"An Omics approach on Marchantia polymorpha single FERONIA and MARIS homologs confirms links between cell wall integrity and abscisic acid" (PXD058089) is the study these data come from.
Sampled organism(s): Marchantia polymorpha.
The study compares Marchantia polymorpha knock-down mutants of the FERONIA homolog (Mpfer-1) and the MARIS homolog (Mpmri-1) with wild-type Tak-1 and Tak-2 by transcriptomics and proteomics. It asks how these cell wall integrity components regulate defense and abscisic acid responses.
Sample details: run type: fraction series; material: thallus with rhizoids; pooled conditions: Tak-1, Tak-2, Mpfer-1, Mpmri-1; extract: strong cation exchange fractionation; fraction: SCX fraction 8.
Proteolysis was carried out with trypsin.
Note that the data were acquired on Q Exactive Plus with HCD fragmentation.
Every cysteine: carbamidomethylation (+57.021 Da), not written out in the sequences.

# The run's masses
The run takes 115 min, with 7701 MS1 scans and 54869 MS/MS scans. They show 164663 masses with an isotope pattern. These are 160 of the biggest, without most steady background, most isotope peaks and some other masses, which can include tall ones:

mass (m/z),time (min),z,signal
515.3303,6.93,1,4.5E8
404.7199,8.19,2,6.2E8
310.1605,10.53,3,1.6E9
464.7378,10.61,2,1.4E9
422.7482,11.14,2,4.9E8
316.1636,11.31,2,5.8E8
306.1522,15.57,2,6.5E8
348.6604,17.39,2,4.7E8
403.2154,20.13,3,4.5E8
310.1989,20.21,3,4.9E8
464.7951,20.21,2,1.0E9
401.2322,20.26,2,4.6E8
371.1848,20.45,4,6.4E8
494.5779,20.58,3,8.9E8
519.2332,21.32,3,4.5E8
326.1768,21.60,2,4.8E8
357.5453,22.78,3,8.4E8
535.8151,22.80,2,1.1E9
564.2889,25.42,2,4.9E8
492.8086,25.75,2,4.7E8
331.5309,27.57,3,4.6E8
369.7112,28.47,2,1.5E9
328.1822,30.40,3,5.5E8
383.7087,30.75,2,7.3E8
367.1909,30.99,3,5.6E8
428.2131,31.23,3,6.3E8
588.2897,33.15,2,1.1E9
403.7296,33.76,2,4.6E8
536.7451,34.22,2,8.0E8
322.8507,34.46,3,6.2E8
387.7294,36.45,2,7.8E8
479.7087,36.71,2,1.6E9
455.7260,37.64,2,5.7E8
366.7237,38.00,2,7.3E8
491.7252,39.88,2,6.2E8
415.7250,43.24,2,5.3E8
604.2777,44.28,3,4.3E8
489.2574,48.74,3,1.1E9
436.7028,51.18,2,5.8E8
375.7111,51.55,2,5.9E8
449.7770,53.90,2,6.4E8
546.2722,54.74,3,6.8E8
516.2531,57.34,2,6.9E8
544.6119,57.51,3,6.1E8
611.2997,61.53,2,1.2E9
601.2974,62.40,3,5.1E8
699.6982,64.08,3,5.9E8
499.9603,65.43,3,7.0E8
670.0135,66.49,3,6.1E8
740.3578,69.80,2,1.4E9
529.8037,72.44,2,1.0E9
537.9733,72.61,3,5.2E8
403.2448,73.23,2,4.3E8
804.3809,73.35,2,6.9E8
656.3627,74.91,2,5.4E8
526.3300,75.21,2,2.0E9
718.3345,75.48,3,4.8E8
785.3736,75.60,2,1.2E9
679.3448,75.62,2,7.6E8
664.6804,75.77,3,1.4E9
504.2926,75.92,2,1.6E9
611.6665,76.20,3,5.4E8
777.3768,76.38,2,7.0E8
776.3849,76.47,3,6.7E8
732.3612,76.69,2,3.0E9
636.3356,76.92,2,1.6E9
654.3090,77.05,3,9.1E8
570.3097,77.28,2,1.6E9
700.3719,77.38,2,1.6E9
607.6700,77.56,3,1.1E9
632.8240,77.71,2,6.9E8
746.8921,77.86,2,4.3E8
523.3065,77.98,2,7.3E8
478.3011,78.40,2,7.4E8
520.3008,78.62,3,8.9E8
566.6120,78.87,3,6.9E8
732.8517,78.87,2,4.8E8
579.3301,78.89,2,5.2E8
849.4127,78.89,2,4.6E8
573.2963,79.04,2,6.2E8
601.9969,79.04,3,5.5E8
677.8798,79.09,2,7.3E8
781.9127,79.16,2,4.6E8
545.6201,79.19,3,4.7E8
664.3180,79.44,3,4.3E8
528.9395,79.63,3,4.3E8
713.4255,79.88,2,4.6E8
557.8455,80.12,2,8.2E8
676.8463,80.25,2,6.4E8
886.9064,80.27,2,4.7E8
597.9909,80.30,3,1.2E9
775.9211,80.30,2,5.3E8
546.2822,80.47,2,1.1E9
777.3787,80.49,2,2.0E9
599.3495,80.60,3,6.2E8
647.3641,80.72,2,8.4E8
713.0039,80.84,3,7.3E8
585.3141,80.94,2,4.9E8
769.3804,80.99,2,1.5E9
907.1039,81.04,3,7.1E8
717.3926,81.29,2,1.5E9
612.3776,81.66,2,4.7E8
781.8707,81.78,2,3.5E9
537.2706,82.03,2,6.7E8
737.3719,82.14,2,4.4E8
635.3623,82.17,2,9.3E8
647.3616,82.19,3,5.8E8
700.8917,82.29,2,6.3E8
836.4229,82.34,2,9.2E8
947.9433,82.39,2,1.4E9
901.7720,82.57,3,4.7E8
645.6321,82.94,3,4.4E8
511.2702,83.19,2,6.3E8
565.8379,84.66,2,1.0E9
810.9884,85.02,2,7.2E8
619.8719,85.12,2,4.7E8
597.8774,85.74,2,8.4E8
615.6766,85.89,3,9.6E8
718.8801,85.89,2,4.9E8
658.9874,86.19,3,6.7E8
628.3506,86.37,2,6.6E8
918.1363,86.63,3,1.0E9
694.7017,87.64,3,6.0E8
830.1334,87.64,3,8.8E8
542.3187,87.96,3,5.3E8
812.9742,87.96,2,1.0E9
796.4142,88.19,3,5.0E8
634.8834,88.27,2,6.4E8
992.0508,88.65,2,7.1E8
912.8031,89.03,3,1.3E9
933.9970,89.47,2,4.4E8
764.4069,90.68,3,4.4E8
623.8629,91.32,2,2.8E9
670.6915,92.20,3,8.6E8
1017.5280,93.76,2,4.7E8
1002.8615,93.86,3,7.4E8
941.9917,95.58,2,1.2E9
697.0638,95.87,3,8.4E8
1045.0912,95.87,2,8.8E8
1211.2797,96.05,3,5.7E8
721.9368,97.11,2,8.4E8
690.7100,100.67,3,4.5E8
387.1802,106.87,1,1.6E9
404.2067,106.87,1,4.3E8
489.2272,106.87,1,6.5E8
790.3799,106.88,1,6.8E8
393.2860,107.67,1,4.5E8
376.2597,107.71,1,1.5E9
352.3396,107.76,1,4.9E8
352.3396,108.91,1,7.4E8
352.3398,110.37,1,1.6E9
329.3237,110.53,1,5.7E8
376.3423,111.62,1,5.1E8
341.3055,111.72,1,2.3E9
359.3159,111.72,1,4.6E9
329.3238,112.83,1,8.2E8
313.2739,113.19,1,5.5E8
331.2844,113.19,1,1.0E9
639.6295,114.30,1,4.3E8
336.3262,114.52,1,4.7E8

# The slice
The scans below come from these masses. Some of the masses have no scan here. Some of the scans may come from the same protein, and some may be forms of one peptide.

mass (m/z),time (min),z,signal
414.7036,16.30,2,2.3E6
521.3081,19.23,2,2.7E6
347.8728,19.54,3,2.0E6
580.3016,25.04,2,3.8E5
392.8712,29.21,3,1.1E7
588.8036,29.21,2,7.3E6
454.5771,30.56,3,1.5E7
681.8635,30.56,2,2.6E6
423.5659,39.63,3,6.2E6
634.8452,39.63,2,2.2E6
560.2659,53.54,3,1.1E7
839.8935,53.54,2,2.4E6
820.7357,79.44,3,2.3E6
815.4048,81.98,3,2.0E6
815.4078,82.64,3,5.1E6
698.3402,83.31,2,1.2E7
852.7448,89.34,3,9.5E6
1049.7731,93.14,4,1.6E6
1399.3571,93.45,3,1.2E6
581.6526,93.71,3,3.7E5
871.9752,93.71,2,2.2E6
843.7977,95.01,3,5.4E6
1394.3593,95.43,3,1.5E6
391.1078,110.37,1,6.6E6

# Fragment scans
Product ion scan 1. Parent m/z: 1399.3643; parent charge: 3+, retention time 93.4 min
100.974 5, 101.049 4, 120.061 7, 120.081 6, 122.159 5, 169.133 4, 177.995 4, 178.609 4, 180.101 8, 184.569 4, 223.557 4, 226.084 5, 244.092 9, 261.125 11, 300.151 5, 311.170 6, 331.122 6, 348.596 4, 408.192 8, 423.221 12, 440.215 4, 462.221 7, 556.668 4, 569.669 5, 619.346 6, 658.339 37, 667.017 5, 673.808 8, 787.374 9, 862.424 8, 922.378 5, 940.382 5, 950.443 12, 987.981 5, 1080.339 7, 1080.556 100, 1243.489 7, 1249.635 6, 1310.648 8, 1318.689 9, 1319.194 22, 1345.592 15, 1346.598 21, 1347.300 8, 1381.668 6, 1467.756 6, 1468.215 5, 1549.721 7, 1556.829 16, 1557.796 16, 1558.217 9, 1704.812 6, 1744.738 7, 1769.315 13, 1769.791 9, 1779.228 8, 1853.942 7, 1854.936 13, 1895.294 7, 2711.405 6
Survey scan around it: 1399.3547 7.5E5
Assigned peaks: 120.081 (imm F); 261.125 (b2); 311.170 (internal PVN); 331.122 (internal NES); 408.192 (b3); 423.221 (internal PPVE); 462.221 (y4); 619.346 (internal PPVEPV); 658.339 (y6); 787.374 (y7); 922.378 (b9-H2O); 940.382 (b9); 1080.556 (y10); 1243.489 (b12-H2O); 1318.689 (y24²⁺); 1319.194 (y24²⁺ 13C)
Putative peptide: LM(+15.99)FMDGTGAYSAPAEPPIPVHVKDEPFTVPPVEPVNESL via the M+2 peak
Chance of being right: 0.60
Not ruled out: another sequence or form - 0.40

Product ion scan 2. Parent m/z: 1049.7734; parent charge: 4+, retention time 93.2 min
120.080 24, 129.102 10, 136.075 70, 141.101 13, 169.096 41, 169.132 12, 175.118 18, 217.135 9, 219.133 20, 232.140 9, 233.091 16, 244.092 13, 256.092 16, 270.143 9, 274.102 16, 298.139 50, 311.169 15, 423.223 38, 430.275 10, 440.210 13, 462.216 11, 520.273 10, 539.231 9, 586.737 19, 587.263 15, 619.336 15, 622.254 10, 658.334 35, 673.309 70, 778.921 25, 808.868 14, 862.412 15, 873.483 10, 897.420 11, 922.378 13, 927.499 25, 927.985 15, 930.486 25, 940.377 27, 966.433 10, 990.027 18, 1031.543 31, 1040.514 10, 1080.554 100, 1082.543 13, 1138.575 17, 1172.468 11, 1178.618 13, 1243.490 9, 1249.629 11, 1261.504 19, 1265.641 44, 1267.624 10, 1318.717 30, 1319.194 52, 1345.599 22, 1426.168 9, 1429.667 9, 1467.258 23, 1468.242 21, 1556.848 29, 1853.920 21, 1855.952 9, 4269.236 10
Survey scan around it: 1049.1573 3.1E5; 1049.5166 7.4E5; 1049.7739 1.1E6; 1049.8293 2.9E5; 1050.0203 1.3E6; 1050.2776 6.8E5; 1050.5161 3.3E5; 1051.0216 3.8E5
Assigned peaks: 120.080 (imm F); 136.075 (imm Y); 217.135 (a2); 219.133 (y2); 256.092 (internal DGT-H2O); 274.102 (internal DGT); 298.139 (internal PAE); 311.169 (internal PVN); 423.223 (internal PPVE); 440.210 (internal EPVN); 462.216 (y4); 520.273 (internal PPVEP); 539.231 (b4); 619.336 (internal PPVEPV); 658.334 (y6); 922.378 (b9-H2O); 940.377 (b9); 1080.554 (y10); 1172.468 (b11-H2O); 1243.490 (b12-H2O); 1261.504 (b12); 1318.717 (y24²⁺); 1467.258 (y27²⁺)
Putative peptide: LMFM(+15.99)DGTGAYSAPAEPPIPVHVKDEPFTVPPVEPVNESL via the M+2 peak
Chance of being right: 0.40
Not ruled out: LM(+15.99)FMDGTGAYSAPAEPPIPVHVKDEPFTVPPVEPVNESL via the M+2 peak - 0.15; another sequence or form - 0.45

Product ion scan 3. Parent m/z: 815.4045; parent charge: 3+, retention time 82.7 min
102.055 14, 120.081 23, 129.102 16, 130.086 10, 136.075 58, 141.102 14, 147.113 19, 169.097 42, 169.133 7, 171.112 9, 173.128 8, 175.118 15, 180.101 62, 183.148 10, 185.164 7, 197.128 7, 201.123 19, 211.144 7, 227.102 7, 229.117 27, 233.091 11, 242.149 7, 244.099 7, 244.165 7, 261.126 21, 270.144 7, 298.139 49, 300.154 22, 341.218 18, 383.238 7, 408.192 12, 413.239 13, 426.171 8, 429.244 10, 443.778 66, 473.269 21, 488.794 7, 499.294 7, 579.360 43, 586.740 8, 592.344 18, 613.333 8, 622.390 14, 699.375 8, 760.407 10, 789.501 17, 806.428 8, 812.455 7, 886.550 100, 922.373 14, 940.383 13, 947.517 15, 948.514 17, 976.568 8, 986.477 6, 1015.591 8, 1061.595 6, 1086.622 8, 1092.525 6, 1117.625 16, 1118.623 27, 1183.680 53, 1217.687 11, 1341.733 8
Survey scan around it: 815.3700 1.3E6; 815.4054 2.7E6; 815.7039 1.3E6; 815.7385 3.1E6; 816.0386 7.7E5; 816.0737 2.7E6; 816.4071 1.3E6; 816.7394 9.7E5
Assigned peaks: 102.055 (imm E); 120.081 (imm F); 129.102 (y1-H2O); 130.086 (y1-NH3); 136.075 (imm Y); 141.102 (internal AP-CO); 147.113 (y1); 169.097 (internal AP); 183.148 (internal PI-CO); 197.128 (b2-CH4SO); 211.144 (internal PI); 227.102 (internal EP); 261.126 (b2); 298.139 (internal PAE); 383.238 (y3); 408.192 (b3); 443.778 (y8²⁺); 499.294 (y9-H2O²⁺); 579.360 (y5); 592.344 (y11²⁺); 789.501 (y7); 886.550 (y8); 922.373 (b9-H2O); 940.383 (b9); 1015.591 (y9); 1086.622 (y10); 1183.680 (y11)
Putative peptide: LM(+15.99)FMDGTGAYSAPAEPPIPVHVK
Chance of being right: 0.99

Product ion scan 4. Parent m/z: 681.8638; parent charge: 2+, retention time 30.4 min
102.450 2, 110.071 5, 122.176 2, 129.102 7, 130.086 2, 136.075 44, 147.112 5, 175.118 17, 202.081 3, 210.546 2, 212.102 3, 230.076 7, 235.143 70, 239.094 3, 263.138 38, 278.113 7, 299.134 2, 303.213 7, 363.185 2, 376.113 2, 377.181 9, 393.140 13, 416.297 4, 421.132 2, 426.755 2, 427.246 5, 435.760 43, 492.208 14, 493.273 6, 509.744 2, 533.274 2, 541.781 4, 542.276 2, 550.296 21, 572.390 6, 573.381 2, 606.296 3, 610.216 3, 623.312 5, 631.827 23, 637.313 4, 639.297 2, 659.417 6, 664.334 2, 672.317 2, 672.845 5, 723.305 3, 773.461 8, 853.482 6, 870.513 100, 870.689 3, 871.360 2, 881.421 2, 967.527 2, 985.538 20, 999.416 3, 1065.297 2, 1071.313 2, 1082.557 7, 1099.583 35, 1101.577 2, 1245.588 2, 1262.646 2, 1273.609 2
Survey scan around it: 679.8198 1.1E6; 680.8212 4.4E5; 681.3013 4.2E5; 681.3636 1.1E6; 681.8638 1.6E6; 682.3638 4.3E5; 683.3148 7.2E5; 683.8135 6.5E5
Assigned peaks: 136.075 (imm Y); 175.118 (y1); 202.081 (internal NS); 212.102 (internal PN); 230.076 (internal ND); 235.143 (a2); 263.138 (b2); 278.113 (internal YN); 299.134 (internal PNS); 303.213 (y2); 377.181 (b3); 393.140 (internal YND); 416.297 (y3); 426.755 (y8-H2O²⁺); 427.246 (y8-NH3²⁺); 435.760 (y8²⁺); 492.208 (b4); 493.273 (y9²⁺); 541.781 (y10-NH3²⁺); 550.296 (y10²⁺); 572.390 (y5); 623.312 (y11-NH3²⁺); 631.827 (y11²⁺); 659.417 (y6); 672.845 (prec-NH3²⁺); 773.461 (y7); 853.482 (y8-NH3); 870.513 (y8); 967.527 (y9-H2O); 985.538 (y9); 1082.557 (y10-NH3); 1099.583 (y10); 1262.646 (y11)
Putative peptide: VYNDPNSGVIKR via the M+1 peak
Chance of being right: 0.99

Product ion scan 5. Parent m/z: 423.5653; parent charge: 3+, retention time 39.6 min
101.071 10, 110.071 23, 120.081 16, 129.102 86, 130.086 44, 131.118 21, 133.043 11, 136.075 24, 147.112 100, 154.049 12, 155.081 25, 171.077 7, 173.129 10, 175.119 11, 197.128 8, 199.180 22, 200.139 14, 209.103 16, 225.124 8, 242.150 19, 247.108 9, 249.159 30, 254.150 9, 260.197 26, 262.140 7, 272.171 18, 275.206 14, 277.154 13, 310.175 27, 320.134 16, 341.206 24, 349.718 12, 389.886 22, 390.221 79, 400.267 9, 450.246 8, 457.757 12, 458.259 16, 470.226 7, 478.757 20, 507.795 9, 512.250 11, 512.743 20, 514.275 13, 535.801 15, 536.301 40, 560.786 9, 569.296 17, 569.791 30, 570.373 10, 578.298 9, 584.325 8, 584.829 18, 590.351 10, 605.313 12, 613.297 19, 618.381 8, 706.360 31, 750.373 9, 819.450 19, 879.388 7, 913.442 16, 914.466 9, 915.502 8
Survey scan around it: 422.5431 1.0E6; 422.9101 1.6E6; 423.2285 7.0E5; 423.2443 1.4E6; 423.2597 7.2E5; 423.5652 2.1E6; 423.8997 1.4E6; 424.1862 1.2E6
Assigned peaks: 101.071 (imm Q); 110.071 (imm H); 129.102 (y1-H2O); 130.086 (y1-NH3); 147.112 (y1); 225.124 (b2-NH3); 242.150 (b2); 260.197 (y2); 450.246 (b4); 478.757 (y8²⁺); 514.275 (y9²⁺); 569.296 (y10-H2O²⁺); 569.791 (y10-NH3²⁺); 578.298 (y10²⁺); 605.313 (y5); 706.360 (y6); 819.450 (y7)
Putative peptide: IQAHLTSEELK
Chance of being right: 0.99

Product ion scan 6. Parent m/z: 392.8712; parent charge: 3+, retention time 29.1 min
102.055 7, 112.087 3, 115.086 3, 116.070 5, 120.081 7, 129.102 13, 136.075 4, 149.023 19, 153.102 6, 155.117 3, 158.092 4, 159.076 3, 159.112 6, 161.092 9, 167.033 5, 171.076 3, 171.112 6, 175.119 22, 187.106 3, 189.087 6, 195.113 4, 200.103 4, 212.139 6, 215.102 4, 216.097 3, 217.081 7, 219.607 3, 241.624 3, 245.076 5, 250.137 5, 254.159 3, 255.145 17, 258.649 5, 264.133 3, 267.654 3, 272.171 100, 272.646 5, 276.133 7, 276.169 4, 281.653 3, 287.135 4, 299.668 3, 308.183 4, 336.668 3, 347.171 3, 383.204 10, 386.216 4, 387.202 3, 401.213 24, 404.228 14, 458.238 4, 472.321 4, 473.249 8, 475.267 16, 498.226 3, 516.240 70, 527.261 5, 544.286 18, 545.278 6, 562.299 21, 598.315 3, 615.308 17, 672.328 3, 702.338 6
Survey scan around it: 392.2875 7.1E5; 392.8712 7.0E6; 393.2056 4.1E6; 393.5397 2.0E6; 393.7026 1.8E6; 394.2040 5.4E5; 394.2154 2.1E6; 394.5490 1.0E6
Assigned peaks: 102.055 (imm E); 112.087 (imm R-NH3); 120.081 (imm F); 158.092 (y1-NH3); 159.076 (internal AS); 159.112 (internal SV-CO); 175.119 (y1); 187.106 (internal SV); 200.103 (internal QA); 215.102 (internal VD); 217.081 (internal DE-CO); 245.076 (internal DE); 254.159 (y2-H2O); 255.145 (y2-NH3); 272.171 (y2); 272.646 (b5-H2O²⁺); 276.133 (internal FQ); 276.169 (b2); 281.653 (b5²⁺); 287.135 (internal QAS); 347.171 (internal FQA); 383.204 (y3-H2O); 386.216 (b3-H2O); 401.213 (y3); 404.228 (b3); 458.238 (b4-NH3); 475.267 (b4); 498.226 (y4-H2O); 516.240 (y4); 544.286 (b5-H2O); 562.299 (b5); 615.308 (y5); 702.338 (y6)
Putative peptide: KFQASVDEPR
Chance of being right: 0.99

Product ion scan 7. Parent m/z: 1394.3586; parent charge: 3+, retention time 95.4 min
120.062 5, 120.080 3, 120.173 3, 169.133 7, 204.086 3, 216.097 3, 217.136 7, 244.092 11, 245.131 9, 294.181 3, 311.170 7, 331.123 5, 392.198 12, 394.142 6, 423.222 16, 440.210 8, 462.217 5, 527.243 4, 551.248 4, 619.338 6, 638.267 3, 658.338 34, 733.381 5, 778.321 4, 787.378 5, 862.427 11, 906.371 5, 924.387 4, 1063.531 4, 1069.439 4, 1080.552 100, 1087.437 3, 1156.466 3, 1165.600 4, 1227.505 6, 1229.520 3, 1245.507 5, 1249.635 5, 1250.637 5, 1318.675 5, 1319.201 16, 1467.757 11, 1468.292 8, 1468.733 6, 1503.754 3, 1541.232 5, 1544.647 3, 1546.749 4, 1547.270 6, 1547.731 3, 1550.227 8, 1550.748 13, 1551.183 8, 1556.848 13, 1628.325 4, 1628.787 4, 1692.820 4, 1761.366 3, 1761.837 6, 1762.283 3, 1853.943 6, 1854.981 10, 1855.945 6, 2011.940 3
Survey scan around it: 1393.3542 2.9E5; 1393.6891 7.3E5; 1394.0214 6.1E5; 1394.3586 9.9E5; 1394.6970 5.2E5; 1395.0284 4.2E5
Assigned peaks: 120.080 (imm F); 216.097 (internal GTG); 217.136 (a2); 244.092 (internal NE); 245.131 (b2); 294.181 (internal VPP); 311.170 (internal PVN); 331.123 (internal NES); 392.198 (b3); 394.142 (internal FMD); 423.222 (internal PPVE); 440.210 (internal EPVN); 462.217 (y4); 527.243 (internal PVNES); 619.338 (internal PPVEPV); 638.267 (b5); 658.338 (y6); 778.321 (b7-H2O); 787.378 (y7); 906.371 (b9-H2O); 924.387 (b9); 1063.531 (y10-NH3); 1069.439 (b10-H2O); 1080.552 (y10); 1156.466 (b11-H2O); 1227.505 (b12-H2O); 1541.232 (b29-NH3²⁺)
Putative peptide: LMFMDGTGAYSAPAEPPIPVHVKDEPFTVPPVEPVNESL via the M+3 peak
Chance of being right: 0.90

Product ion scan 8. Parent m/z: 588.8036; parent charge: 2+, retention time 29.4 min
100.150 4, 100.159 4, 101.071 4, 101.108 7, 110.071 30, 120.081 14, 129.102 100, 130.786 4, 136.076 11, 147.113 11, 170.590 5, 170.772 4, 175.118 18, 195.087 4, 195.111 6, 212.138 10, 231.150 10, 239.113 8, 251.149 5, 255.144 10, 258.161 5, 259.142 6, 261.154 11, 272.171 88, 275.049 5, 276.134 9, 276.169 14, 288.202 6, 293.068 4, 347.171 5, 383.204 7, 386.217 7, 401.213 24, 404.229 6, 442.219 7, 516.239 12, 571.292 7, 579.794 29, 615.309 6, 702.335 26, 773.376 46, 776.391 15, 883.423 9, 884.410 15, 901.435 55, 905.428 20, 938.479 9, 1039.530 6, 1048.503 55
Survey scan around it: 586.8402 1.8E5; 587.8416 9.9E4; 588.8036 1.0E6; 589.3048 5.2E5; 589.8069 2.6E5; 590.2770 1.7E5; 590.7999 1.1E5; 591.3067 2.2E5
Same neutral mass as scan 6, in a different charge state and at about the same time. The peaks in common include that scan's b2, b3, y1, y2, y3, y4, y5 and y6.
Assigned peaks: 101.071 (imm Q); 101.108 (a1); 120.081 (imm F); 175.118 (y1); 255.144 (y2-NH3); 258.161 (b2-H2O); 259.142 (b2-NH3); 272.171 (y2); 276.134 (internal FQ); 276.169 (b2); 347.171 (internal FQA); 383.204 (y3-H2O); 386.217 (b3-H2O); 401.213 (y3); 404.229 (b3); 442.219 (y8-H2O²⁺); 516.239 (y4); 579.794 (prec-H2O²⁺); 615.309 (y5); 702.335 (y6); 773.376 (y7); 776.391 (b7); 883.423 (y8-H2O); 884.410 (y8-NH3); 901.435 (y8); 905.428 (b8); 1048.503 (y9)
Putative peptide: KFQASVDEPR
Chance of being right: 0.99

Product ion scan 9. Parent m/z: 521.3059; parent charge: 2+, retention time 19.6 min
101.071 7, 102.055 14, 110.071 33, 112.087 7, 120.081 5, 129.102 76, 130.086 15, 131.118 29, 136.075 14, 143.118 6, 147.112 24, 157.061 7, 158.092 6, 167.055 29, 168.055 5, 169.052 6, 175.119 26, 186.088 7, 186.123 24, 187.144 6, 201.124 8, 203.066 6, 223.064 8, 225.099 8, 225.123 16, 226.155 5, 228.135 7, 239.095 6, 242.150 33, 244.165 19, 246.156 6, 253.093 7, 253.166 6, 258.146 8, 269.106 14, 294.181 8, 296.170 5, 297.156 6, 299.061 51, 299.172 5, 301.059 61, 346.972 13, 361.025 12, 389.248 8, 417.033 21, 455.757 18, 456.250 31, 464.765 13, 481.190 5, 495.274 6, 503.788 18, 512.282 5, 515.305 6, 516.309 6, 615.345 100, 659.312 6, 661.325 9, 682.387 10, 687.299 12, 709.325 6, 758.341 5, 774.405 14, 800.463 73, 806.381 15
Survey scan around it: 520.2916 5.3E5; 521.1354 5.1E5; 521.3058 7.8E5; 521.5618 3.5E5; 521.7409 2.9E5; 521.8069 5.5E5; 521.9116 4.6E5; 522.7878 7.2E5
Assigned peaks: 101.071 (imm Q); 102.055 (imm E); 112.087 (imm R-NH3); 158.092 (y1-NH3); 175.119 (y1); 225.123 (b2-NH3); 242.150 (b2); 299.172 (b3); 389.248 (y3); 455.757 (y8-H2O²⁺); 456.250 (y8-NH3²⁺); 464.765 (y8²⁺); 615.345 (y5); 800.463 (y7)
Putative peptide: LQGKPETLR
Chance of being right: 0.99

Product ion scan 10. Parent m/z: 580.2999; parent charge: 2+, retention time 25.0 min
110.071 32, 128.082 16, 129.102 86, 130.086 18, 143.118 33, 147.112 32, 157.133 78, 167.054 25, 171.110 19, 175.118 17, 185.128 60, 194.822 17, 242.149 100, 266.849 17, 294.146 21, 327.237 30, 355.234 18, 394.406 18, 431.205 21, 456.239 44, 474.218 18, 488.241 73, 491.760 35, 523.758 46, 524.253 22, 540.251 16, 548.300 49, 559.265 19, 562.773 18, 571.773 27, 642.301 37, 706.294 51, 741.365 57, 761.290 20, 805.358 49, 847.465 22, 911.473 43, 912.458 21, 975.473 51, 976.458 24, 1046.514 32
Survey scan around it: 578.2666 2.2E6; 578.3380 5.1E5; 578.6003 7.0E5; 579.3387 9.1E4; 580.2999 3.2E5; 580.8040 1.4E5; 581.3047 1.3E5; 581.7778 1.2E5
Assigned peaks: 110.071 (imm H); 129.102 (y1-H2O); 130.086 (y1-NH3); 147.112 (y1); 157.133 (a2); 185.128 (b2); 242.149 (b3); 294.146 (y2); 327.237 (a4); 355.234 (b4); 431.205 (y3); 456.239 (y8-CH4SO²⁺); 488.241 (y8²⁺); 491.760 (y9-CH4SO²⁺); 523.758 (y9²⁺); 548.300 (prec-CH4SO²⁺); 559.265 (y4); 642.301 (y5-CH4SO); 706.294 (y5); 741.365 (y6-CH4SO); 805.358 (y6); 911.473 (y8-CH4SO); 975.473 (y8); 1046.514 (y9)
Putative peptide: IAGLVM(+15.99)QHM(+15.99)K
Chance of being right: 0.99

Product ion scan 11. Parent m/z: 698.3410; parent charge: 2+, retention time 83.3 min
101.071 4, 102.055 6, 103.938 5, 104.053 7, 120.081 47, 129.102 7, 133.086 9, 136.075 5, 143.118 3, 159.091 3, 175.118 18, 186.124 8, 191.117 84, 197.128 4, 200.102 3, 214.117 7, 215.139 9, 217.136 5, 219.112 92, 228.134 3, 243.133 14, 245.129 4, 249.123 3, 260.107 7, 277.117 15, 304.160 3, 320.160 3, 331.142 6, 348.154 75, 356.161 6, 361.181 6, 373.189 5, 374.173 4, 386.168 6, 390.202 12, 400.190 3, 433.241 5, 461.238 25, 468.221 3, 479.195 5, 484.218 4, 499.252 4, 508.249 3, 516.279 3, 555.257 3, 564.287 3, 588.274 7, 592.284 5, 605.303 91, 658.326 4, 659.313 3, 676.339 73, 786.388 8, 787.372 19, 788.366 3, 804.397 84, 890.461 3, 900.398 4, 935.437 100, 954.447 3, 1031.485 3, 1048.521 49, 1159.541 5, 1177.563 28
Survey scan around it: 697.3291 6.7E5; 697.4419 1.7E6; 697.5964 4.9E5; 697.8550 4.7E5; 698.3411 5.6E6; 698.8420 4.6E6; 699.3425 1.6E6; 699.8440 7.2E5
Assigned peaks: 101.071 (imm Q); 102.055 (imm E); 104.053 (imm M); 120.081 (imm F); 175.118 (y1); 191.117 (a2); 200.102 (internal QA); 215.139 (internal EL-CO); 217.136 (internal LM-CO); 219.112 (b2); 243.133 (internal EL); 245.129 (internal LM); 249.123 (internal FE-CO); 260.107 (internal MQ); 277.117 (internal FE); 304.160 (y2); 320.160 (a3); 331.142 (internal MQA); 348.154 (b3); 356.161 (internal ELM-H2O); 361.181 (y3); 373.189 (internal LMQ); 374.173 (internal ELM); 390.202 (internal FEL); 433.241 (a4); 461.238 (b4); 468.221 (y8²⁺); 508.249 (y4); 588.274 (y5-NH3); 605.303 (y5); 658.326 (y6-H2O); 659.313 (y6-NH3); 676.339 (y6); 786.388 (y7-H2O); 787.372 (y7-NH3); 804.397 (y7); 935.437 (y8); 1031.485 (y9-NH3); 1048.521 (y9); 1177.563 (y10)
Putative peptide: AFELMQAPFGER
Chance of being right: 0.99

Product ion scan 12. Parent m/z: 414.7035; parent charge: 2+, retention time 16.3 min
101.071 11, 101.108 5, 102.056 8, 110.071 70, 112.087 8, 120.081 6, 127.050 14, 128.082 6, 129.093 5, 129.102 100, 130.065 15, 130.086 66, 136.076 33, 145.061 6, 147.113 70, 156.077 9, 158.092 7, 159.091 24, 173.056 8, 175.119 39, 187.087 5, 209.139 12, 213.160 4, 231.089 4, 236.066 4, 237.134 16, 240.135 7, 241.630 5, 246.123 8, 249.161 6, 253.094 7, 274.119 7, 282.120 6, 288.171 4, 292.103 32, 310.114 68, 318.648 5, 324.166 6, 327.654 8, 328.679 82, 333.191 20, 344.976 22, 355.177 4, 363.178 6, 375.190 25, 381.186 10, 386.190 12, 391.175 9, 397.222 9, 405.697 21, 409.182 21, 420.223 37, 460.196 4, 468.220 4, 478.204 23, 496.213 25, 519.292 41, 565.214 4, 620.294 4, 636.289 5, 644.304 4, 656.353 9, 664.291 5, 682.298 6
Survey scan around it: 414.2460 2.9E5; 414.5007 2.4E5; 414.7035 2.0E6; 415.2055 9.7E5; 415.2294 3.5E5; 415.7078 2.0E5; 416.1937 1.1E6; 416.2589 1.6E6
Assigned peaks: 101.108 (imm K); 110.071 (imm H); 129.102 (y1-H2O); 130.086 (y1-NH3); 145.061 (a2); 147.113 (y1); 159.091 (imm W); 173.056 (b2); 209.139 (internal HV-CO); 237.134 (internal HV); 246.123 (internal SW-CO); 253.094 (internal DH); 274.119 (internal SW); 282.120 (a3); 292.103 (b3-H2O); 310.114 (b3); 324.166 (internal HVS); 328.679 (y5²⁺); 333.191 (y2); 381.186 (a4); 386.190 (y6²⁺); 391.175 (b4-H2O); 405.697 (prec-H2O²⁺); 409.182 (b4); 420.223 (y3); 468.220 (a5); 478.204 (b5-H2O); 496.213 (b5); 519.292 (y4); 656.353 (y5); 682.298 (b6)
Putative peptide: GDHVSWK
Chance of being right: 0.99

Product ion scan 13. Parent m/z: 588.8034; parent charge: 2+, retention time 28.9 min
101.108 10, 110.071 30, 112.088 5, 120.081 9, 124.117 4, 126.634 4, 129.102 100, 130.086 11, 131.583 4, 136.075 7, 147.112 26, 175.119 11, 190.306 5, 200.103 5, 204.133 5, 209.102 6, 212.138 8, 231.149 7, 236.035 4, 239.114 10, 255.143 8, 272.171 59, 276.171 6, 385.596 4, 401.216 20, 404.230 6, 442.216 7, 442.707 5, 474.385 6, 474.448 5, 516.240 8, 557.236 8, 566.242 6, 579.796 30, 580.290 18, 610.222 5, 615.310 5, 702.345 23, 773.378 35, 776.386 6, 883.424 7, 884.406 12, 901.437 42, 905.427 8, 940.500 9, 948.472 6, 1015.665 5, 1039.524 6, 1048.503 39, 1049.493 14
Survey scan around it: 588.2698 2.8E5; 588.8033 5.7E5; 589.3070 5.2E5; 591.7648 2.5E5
Same precursor as scan 8. The peaks in common include scan 8's y2, y3, y4, y5, y6, y7, y8 and y9.
Assigned peaks: 101.108 (a1); 112.088 (imm R-NH3); 120.081 (imm F); 175.119 (y1); 200.103 (internal QA); 255.143 (y2-NH3); 272.171 (y2); 276.171 (b2); 401.216 (y3); 404.230 (b3); 442.216 (y8-H2O²⁺); 442.707 (y8-NH3²⁺); 516.240 (y4); 579.796 (prec-H2O²⁺); 580.290 (prec-NH3²⁺); 615.310 (y5); 702.345 (y6); 773.378 (y7); 776.386 (b7); 883.424 (y8-H2O); 884.406 (y8-NH3); 901.437 (y8); 905.427 (b8); 1048.503 (y9)
Putative peptide: KFQASVDEPR
Chance of being right: 0.99

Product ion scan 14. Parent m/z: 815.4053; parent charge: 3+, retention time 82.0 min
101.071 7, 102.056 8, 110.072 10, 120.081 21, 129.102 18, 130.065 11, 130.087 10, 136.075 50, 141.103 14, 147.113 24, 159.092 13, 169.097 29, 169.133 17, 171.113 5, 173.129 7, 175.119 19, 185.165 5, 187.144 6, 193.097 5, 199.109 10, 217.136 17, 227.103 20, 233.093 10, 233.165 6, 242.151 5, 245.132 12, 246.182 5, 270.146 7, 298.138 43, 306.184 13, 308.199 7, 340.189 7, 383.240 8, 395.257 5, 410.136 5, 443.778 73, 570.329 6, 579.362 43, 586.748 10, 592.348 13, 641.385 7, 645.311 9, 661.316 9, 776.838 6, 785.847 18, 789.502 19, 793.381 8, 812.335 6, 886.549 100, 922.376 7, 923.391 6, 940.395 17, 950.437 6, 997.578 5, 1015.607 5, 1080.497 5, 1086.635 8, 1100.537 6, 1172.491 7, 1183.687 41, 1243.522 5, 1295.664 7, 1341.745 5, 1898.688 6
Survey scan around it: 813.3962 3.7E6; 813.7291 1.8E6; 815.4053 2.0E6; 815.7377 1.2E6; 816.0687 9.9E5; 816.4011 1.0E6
The same precursor as scan 3. A modification may sit on another residue here, which would move the fragments between the two sites. The peaks in common include scan 3's y5, y7, y8, y8²⁺, y9, y10, y11 and y11²⁺.
Assigned peaks: 102.056 (imm E); 110.072 (imm H); 120.081 (imm F); 129.102 (y1-H2O); 130.087 (y1-NH3); 136.075 (imm Y); 141.103 (internal AP-CO); 147.113 (y1); 169.097 (internal AP); 199.109 (internal EP-CO); 217.136 (a2); 227.103 (internal EP); 245.132 (b2); 246.182 (y2); 298.138 (internal PAE); 308.199 (internal PPI); 383.240 (y3); 395.257 (y7²⁺); 410.136 (internal FM(+15.99)D); 443.778 (y8²⁺); 579.362 (y5); 592.348 (y11²⁺); 789.502 (y7); 812.335 (b7); 886.549 (y8); 922.376 (b9-H2O); 940.395 (b9); 997.578 (y9-H2O); 1015.607 (y9); 1086.635 (y10); 1100.537 (y21²⁺); 1172.491 (b11-H2O); 1183.687 (y11); 1243.522 (b12-H2O); 1341.745 (y13)
Putative peptide: LMFM(+15.99)DGTGAYSAPAEPPIPVHVK
Chance of being right: 0.99

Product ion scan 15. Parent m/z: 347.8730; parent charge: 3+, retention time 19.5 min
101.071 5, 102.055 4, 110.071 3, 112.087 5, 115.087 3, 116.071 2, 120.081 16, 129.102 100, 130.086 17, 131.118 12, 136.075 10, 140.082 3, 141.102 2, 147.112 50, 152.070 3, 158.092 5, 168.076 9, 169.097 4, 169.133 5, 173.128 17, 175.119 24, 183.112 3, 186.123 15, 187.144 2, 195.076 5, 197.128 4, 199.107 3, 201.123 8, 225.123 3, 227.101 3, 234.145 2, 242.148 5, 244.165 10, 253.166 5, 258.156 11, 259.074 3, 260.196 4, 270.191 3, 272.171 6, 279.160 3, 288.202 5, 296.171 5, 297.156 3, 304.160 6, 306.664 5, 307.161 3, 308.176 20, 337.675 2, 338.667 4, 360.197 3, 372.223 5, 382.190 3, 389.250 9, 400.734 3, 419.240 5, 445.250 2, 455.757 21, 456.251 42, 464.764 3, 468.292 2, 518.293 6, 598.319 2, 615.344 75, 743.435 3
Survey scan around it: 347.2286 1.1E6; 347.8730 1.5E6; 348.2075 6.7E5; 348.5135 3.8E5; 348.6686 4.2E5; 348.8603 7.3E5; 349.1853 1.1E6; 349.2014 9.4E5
The same neutral mass as scan 9, in a different charge state and at about the same time. Recurring here: that scan's b2, y1, y3, y5 and y8²⁺.
Assigned peaks: 101.071 (imm Q); 102.055 (imm E); 112.087 (imm R-NH3); 158.092 (y1-NH3); 175.119 (y1); 186.123 (y3-H2O²⁺); 225.123 (b2-NH3); 242.148 (b2); 270.191 (y2-H2O); 288.202 (y2); 308.176 (y5²⁺); 372.223 (y6²⁺); 389.250 (y3); 400.734 (y7²⁺); 455.757 (y8-H2O²⁺); 456.251 (y8-NH3²⁺); 464.764 (y8²⁺); 518.293 (y4); 598.319 (y5-NH3); 615.344 (y5); 743.435 (y6)
Putative peptide: LQGKPETLR
Chance of being right: 0.99

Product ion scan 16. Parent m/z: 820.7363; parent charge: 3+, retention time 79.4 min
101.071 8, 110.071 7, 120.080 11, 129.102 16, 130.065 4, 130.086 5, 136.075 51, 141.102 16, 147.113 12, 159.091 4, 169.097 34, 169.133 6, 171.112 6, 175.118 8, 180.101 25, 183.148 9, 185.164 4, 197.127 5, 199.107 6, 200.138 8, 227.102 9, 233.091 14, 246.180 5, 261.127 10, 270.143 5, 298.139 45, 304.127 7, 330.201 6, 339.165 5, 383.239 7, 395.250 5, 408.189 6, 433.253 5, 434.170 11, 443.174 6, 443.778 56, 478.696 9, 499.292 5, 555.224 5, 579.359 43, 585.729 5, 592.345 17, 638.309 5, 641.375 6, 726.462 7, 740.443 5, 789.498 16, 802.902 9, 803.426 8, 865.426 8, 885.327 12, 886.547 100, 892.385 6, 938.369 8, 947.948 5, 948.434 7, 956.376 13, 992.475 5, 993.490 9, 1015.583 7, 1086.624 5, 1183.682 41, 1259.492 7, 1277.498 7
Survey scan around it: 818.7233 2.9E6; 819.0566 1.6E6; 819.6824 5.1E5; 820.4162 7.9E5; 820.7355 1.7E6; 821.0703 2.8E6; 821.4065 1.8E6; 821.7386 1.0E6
Relative to scan 14, this peptide measures about 15.99 Da heavier. Shared peaks include that scan's y5, y7, y7²⁺, y8, y8²⁺, y10, y11 and y11²⁺. Moved by the same mass: scan 14's b2 to 261.127, b9 to 956.376.
Assigned peaks: 110.071 (imm H); 120.080 (imm F); 129.102 (y1-H2O); 130.086 (y1-NH3); 136.075 (imm Y); 141.102 (internal AP-CO); 147.113 (y1); 169.097 (internal AP); 197.127 (b2-CH4SO); 199.107 (internal EP-CO); 227.102 (internal EP); 246.180 (y2); 261.127 (b2); 298.139 (internal PAE); 383.239 (y3); 395.250 (y7²⁺); 408.189 (b3); 433.253 (internal PVHV); 443.778 (y8²⁺); 499.292 (y9-H2O²⁺); 555.224 (b4); 579.359 (y5); 592.345 (y11²⁺); 641.375 (internal PPIPVH); 789.498 (y7); 886.547 (y8); 892.385 (b9-CH4SO); 938.369 (b9-H2O); 956.376 (b9); 1015.583 (y9); 1086.624 (y10); 1183.682 (y11); 1259.492 (b12-H2O); 1277.498 (b12)
Putative peptide: LM(+15.99)FM(+15.99)DGTGAYSAPAEPPIPVHVK
Chance of being right: 0.99

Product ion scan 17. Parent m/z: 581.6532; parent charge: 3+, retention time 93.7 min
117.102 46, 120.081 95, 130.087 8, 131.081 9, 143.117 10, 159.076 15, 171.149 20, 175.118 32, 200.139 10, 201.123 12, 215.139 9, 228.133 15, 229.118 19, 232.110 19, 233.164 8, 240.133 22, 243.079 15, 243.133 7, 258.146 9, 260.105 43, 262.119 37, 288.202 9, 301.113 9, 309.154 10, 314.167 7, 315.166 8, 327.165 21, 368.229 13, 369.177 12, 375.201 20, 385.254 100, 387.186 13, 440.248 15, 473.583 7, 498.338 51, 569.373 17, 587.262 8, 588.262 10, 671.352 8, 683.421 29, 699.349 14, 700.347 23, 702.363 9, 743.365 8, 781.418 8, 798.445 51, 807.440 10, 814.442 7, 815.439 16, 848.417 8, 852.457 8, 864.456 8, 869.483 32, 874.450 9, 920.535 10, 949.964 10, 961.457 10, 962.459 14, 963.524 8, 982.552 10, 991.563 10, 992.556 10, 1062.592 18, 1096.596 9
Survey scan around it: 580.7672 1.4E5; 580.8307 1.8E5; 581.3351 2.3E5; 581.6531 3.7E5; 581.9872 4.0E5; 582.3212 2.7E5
Assigned peaks: 120.081 (imm F); 131.081 (a2); 159.076 (b2); 175.118 (y1); 200.139 (internal NL-CO); 201.123 (internal TV); 215.139 (internal EL-CO); 228.133 (internal NL); 229.118 (internal VE); 240.133 (b3-H2O); 243.133 (internal EL); 258.146 (b3); 262.119 (internal FN); 288.202 (y2); 301.113 (internal ADN); 368.229 (y3-NH3); 369.177 (b4-H2O); 375.201 (internal LFN); 385.254 (y3); 387.186 (b4); 498.338 (y4); 569.373 (y5); 683.421 (y6); 743.365 (b7-H2O); 781.418 (y7-NH3); 798.445 (y7); 852.457 (y8-NH3); 869.483 (y8); 874.450 (b8); 982.552 (y9); 1096.596 (y10)
Putative peptide: GTVELFNLADNALPLR
Chance of being right: 0.99

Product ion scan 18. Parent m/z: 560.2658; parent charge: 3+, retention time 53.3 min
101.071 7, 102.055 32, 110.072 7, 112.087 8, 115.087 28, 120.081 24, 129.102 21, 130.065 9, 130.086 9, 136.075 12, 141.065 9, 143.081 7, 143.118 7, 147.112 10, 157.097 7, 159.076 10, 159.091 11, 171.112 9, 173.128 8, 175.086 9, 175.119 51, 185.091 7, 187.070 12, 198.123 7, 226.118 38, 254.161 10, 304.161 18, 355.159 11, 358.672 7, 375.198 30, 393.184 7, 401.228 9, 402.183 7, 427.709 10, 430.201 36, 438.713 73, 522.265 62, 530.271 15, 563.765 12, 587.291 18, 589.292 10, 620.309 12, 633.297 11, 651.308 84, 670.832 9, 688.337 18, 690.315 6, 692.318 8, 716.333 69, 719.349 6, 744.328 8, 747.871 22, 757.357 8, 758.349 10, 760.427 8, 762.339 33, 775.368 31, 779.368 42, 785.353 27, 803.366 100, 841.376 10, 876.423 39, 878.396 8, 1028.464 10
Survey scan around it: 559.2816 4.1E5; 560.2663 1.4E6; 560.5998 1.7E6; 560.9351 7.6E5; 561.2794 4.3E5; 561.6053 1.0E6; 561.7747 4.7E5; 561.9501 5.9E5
Assigned peaks: 101.071 (imm Q); 102.055 (imm E); 112.087 (imm R-NH3); 120.081 (imm F); 157.097 (internal SP-CO); 159.076 (internal EG-CO); 175.119 (y1); 185.091 (internal SP); 187.070 (internal EG); 198.123 (internal PQ-CO); 226.118 (internal PQ); 254.161 (b2); 304.161 (y2); 355.159 (internal PQE); 358.672 (b6²⁺); 375.198 (y3); 393.184 (b7-H2O²⁺); 401.228 (b3); 402.183 (b7²⁺); 430.201 (y7-NH3²⁺); 438.713 (y7²⁺); 522.265 (y4); 530.271 (b4); 587.291 (b5); 633.297 (y5-H2O); 651.308 (y5); 688.337 (a6); 716.333 (b6); 744.328 (b13-NH3²⁺); 762.339 (y6-NH3); 775.368 (a7); 779.368 (y6); 785.353 (b7-H2O); 803.366 (b7); 876.423 (y7)
Putative peptide: RPFEGESPQEFAER
Chance of being right: 0.99

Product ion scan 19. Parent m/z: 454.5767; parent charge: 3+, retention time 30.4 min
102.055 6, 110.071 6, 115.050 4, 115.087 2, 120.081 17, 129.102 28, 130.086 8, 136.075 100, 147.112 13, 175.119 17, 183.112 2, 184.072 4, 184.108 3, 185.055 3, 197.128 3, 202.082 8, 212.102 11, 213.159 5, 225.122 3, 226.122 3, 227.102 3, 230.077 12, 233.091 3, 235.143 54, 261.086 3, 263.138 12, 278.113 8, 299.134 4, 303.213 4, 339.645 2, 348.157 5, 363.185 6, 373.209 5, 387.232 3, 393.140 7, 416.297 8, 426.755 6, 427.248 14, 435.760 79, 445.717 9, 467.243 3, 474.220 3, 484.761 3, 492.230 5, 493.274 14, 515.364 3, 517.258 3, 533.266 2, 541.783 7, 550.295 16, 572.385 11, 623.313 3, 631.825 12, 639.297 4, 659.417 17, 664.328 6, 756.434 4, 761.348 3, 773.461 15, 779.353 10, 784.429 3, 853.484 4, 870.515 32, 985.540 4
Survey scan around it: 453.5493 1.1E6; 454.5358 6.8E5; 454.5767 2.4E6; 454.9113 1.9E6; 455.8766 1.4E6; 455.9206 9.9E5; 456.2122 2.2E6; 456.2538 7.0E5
Assigned peaks: 136.075 (imm Y); 175.119 (y1); 184.072 (internal NS-H2O); 184.108 (internal PN-CO); 202.082 (internal NS); 212.102 (internal PN); 213.159 (internal VI); 230.077 (internal ND); 235.143 (a2); 263.138 (b2); 278.113 (internal YN); 299.134 (internal PNS); 303.213 (y2); 387.232 (y7²⁺); 393.140 (internal YND); 416.297 (y3); 426.755 (y8-H2O²⁺); 427.248 (y8-NH3²⁺); 435.760 (y8²⁺); 484.761 (y9-NH3²⁺); 493.274 (y9²⁺); 515.364 (y4); 541.783 (y10-NH3²⁺); 550.295 (y10²⁺); 572.385 (y5); 623.313 (y11-NH3²⁺); 631.825 (y11²⁺); 659.417 (y6); 756.434 (y7-NH3); 773.461 (y7); 853.484 (y8-NH3); 870.515 (y8); 985.540 (y9)
Putative peptide: VYNDPNSGVIKR
Chance of being right: 0.99

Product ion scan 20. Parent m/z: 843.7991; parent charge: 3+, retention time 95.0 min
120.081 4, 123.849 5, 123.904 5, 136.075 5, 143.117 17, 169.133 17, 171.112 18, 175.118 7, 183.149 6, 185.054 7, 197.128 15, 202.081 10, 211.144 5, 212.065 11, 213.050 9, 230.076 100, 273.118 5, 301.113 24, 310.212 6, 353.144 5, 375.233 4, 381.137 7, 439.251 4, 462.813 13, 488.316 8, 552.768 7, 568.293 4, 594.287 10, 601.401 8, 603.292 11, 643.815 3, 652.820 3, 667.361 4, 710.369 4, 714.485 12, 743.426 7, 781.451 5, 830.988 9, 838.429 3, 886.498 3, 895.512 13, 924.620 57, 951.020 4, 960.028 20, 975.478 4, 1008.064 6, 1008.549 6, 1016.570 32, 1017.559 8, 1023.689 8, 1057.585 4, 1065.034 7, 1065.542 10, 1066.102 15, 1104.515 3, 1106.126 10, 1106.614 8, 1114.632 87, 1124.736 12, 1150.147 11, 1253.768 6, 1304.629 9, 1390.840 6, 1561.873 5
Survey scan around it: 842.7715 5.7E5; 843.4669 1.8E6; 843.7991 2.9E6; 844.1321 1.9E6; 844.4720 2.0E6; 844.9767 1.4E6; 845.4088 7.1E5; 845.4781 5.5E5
Assigned peaks: 169.133 (internal PV-CO); 175.118 (y1); 183.149 (internal PI-CO); 197.128 (internal PV); 202.081 (a2); 211.144 (internal PI); 212.065 (b2-H2O); 213.050 (b2-NH3); 230.076 (b2); 273.118 (a3); 301.113 (b3); 310.212 (internal PVL); 375.233 (y3); 381.137 (b4-NH3); 439.251 (internal PVLE); 462.813 (y8²⁺); 488.316 (y4); 568.293 (internal PVLEE); 601.401 (y5); 667.361 (internal PVLEEV); 714.485 (y6); 743.426 (y20³⁺); 781.451 (y14²⁺); 830.988 (y15²⁺); 886.498 (y16-H2O²⁺); 895.512 (y16²⁺); 924.620 (y8); 951.020 (y17-H2O²⁺); 960.028 (y17²⁺); 1008.064 (y18-NH3²⁺); 1016.570 (y18²⁺); 1023.689 (y9); 1057.585 (y19-NH3²⁺); 1066.102 (y19²⁺); 1106.126 (y20-NH3²⁺); 1114.632 (y20²⁺); 1124.736 (y10); 1150.147 (y21²⁺); 1253.768 (y11); 1390.840 (y12)
Putative peptide: DNAPVLEEVGNHETVPILLIVTR via the M+1 peak
Chance of being right: 0.99

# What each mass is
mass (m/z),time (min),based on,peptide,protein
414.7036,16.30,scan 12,GDHVSWK,Hypervirulence associated protein TUDOR domain-containing protein (A0AAF6B8W6)
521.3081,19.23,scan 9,LQGKPETLR,G domain-containing protein (A0A176VCC6)
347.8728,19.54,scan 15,LQGKPETLR,G domain-containing protein (A0A176VCC6)
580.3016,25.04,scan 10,IAGLVM(+15.99)QHM(+15.99)K,Single-stranded DNA-binding protein (A0A176W7U1)
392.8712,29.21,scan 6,KFQASVDEPR,Hypervirulence associated protein TUDOR domain-containing protein (A0AAF6B8W6)
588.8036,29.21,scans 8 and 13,KFQASVDEPR,Hypervirulence associated protein TUDOR domain-containing protein (A0AAF6B8W6)
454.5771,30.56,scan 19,VYNDPNSGVIKR,Single-stranded DNA-binding protein (A0A176W7U1)
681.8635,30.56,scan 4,VYNDPNSGVIKR via the M+1 peak,Single-stranded DNA-binding protein (A0A176W7U1)
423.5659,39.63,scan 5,IQAHLTSEELK,G domain-containing protein (A0A176VCC6)
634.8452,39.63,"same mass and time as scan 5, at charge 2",IQAHLTSEELK,G domain-containing protein (A0A176VCC6)
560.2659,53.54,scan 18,RPFEGESPQEFAER,Single-stranded DNA-binding protein (A0A176W7U1)
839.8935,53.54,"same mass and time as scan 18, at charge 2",RPFEGESPQEFAER,Single-stranded DNA-binding protein (A0A176W7U1)
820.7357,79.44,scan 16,LM(+15.99)FM(+15.99)DGTGAYSAPAEPPIPVHVK,Single-stranded DNA-binding protein (A0A176W7U1)
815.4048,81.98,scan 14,LMFM(+15.99)DGTGAYSAPAEPPIPVHVK,Single-stranded DNA-binding protein (A0A176W7U1)
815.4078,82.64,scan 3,LM(+15.99)FMDGTGAYSAPAEPPIPVHVK,Single-stranded DNA-binding protein (A0A176W7U1)
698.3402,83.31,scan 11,AFELMQAPFGER,Uncharacterized protein (A0A176WJ18)
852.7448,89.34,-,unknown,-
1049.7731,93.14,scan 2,LMFM(+15.99)DGTGAYSAPAEPPIPVHVKDEPFTVPPVEPVNESL via the M+2 peak (only a guess),"Single-stranded DNA-binding protein (A0A176W7U1), if the peptide is right"
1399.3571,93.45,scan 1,LM(+15.99)FMDGTGAYSAPAEPPIPVHVKDEPFTVPPVEPVNESL via the M+2 peak (uncertain),"Single-stranded DNA-binding protein (A0A176W7U1), if the peptide is right"
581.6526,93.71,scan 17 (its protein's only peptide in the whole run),GTVELFNLADNALPLR,RIC1 C-terminal alpha solenoid region domain-containing protein (A0AAF6BFE6) (rests on one peptide)
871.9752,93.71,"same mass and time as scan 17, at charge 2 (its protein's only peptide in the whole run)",GTVELFNLADNALPLR,RIC1 C-terminal alpha solenoid region domain-containing protein (A0AAF6BFE6) (rests on one peptide)
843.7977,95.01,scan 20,DNAPVLEEVGNHETVPILLIVTR via the M+1 peak,G domain-containing protein (A0A176VCC6)
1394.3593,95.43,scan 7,LMFMDGTGAYSAPAEPPIPVHVKDEPFTVPPVEPVNESL via the M+3 peak,Single-stranded DNA-binding protein (A0A176W7U1)
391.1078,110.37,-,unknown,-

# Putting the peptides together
- Scans 3, 4, 7, 10, 14, 16, 18 and 19: 5 peptides of Single-stranded DNA-binding protein (AXG93_1390s1230, A0A176W7U1). These scans cover residues 148-161, 176-185, 200-211 and 223-261 of its 261 residues. Scans 1 and 2 may belong here too.
- Scans 5, 9, 15 and 20: 3 peptides of G domain-containing protein (AXG93_625s1030, A0A176VCC6). These scans cover residues 279-301, 352-362 and 625-633 of its 636 residues.
- Scans 6, 8, 12 and 13: 2 peptides of Hypervirulence associated protein TUDOR domain-containing protein (Mp_4g11650, A0AAF6B8W6). These scans cover residues 13-19 and 43-52 of its 228 residues.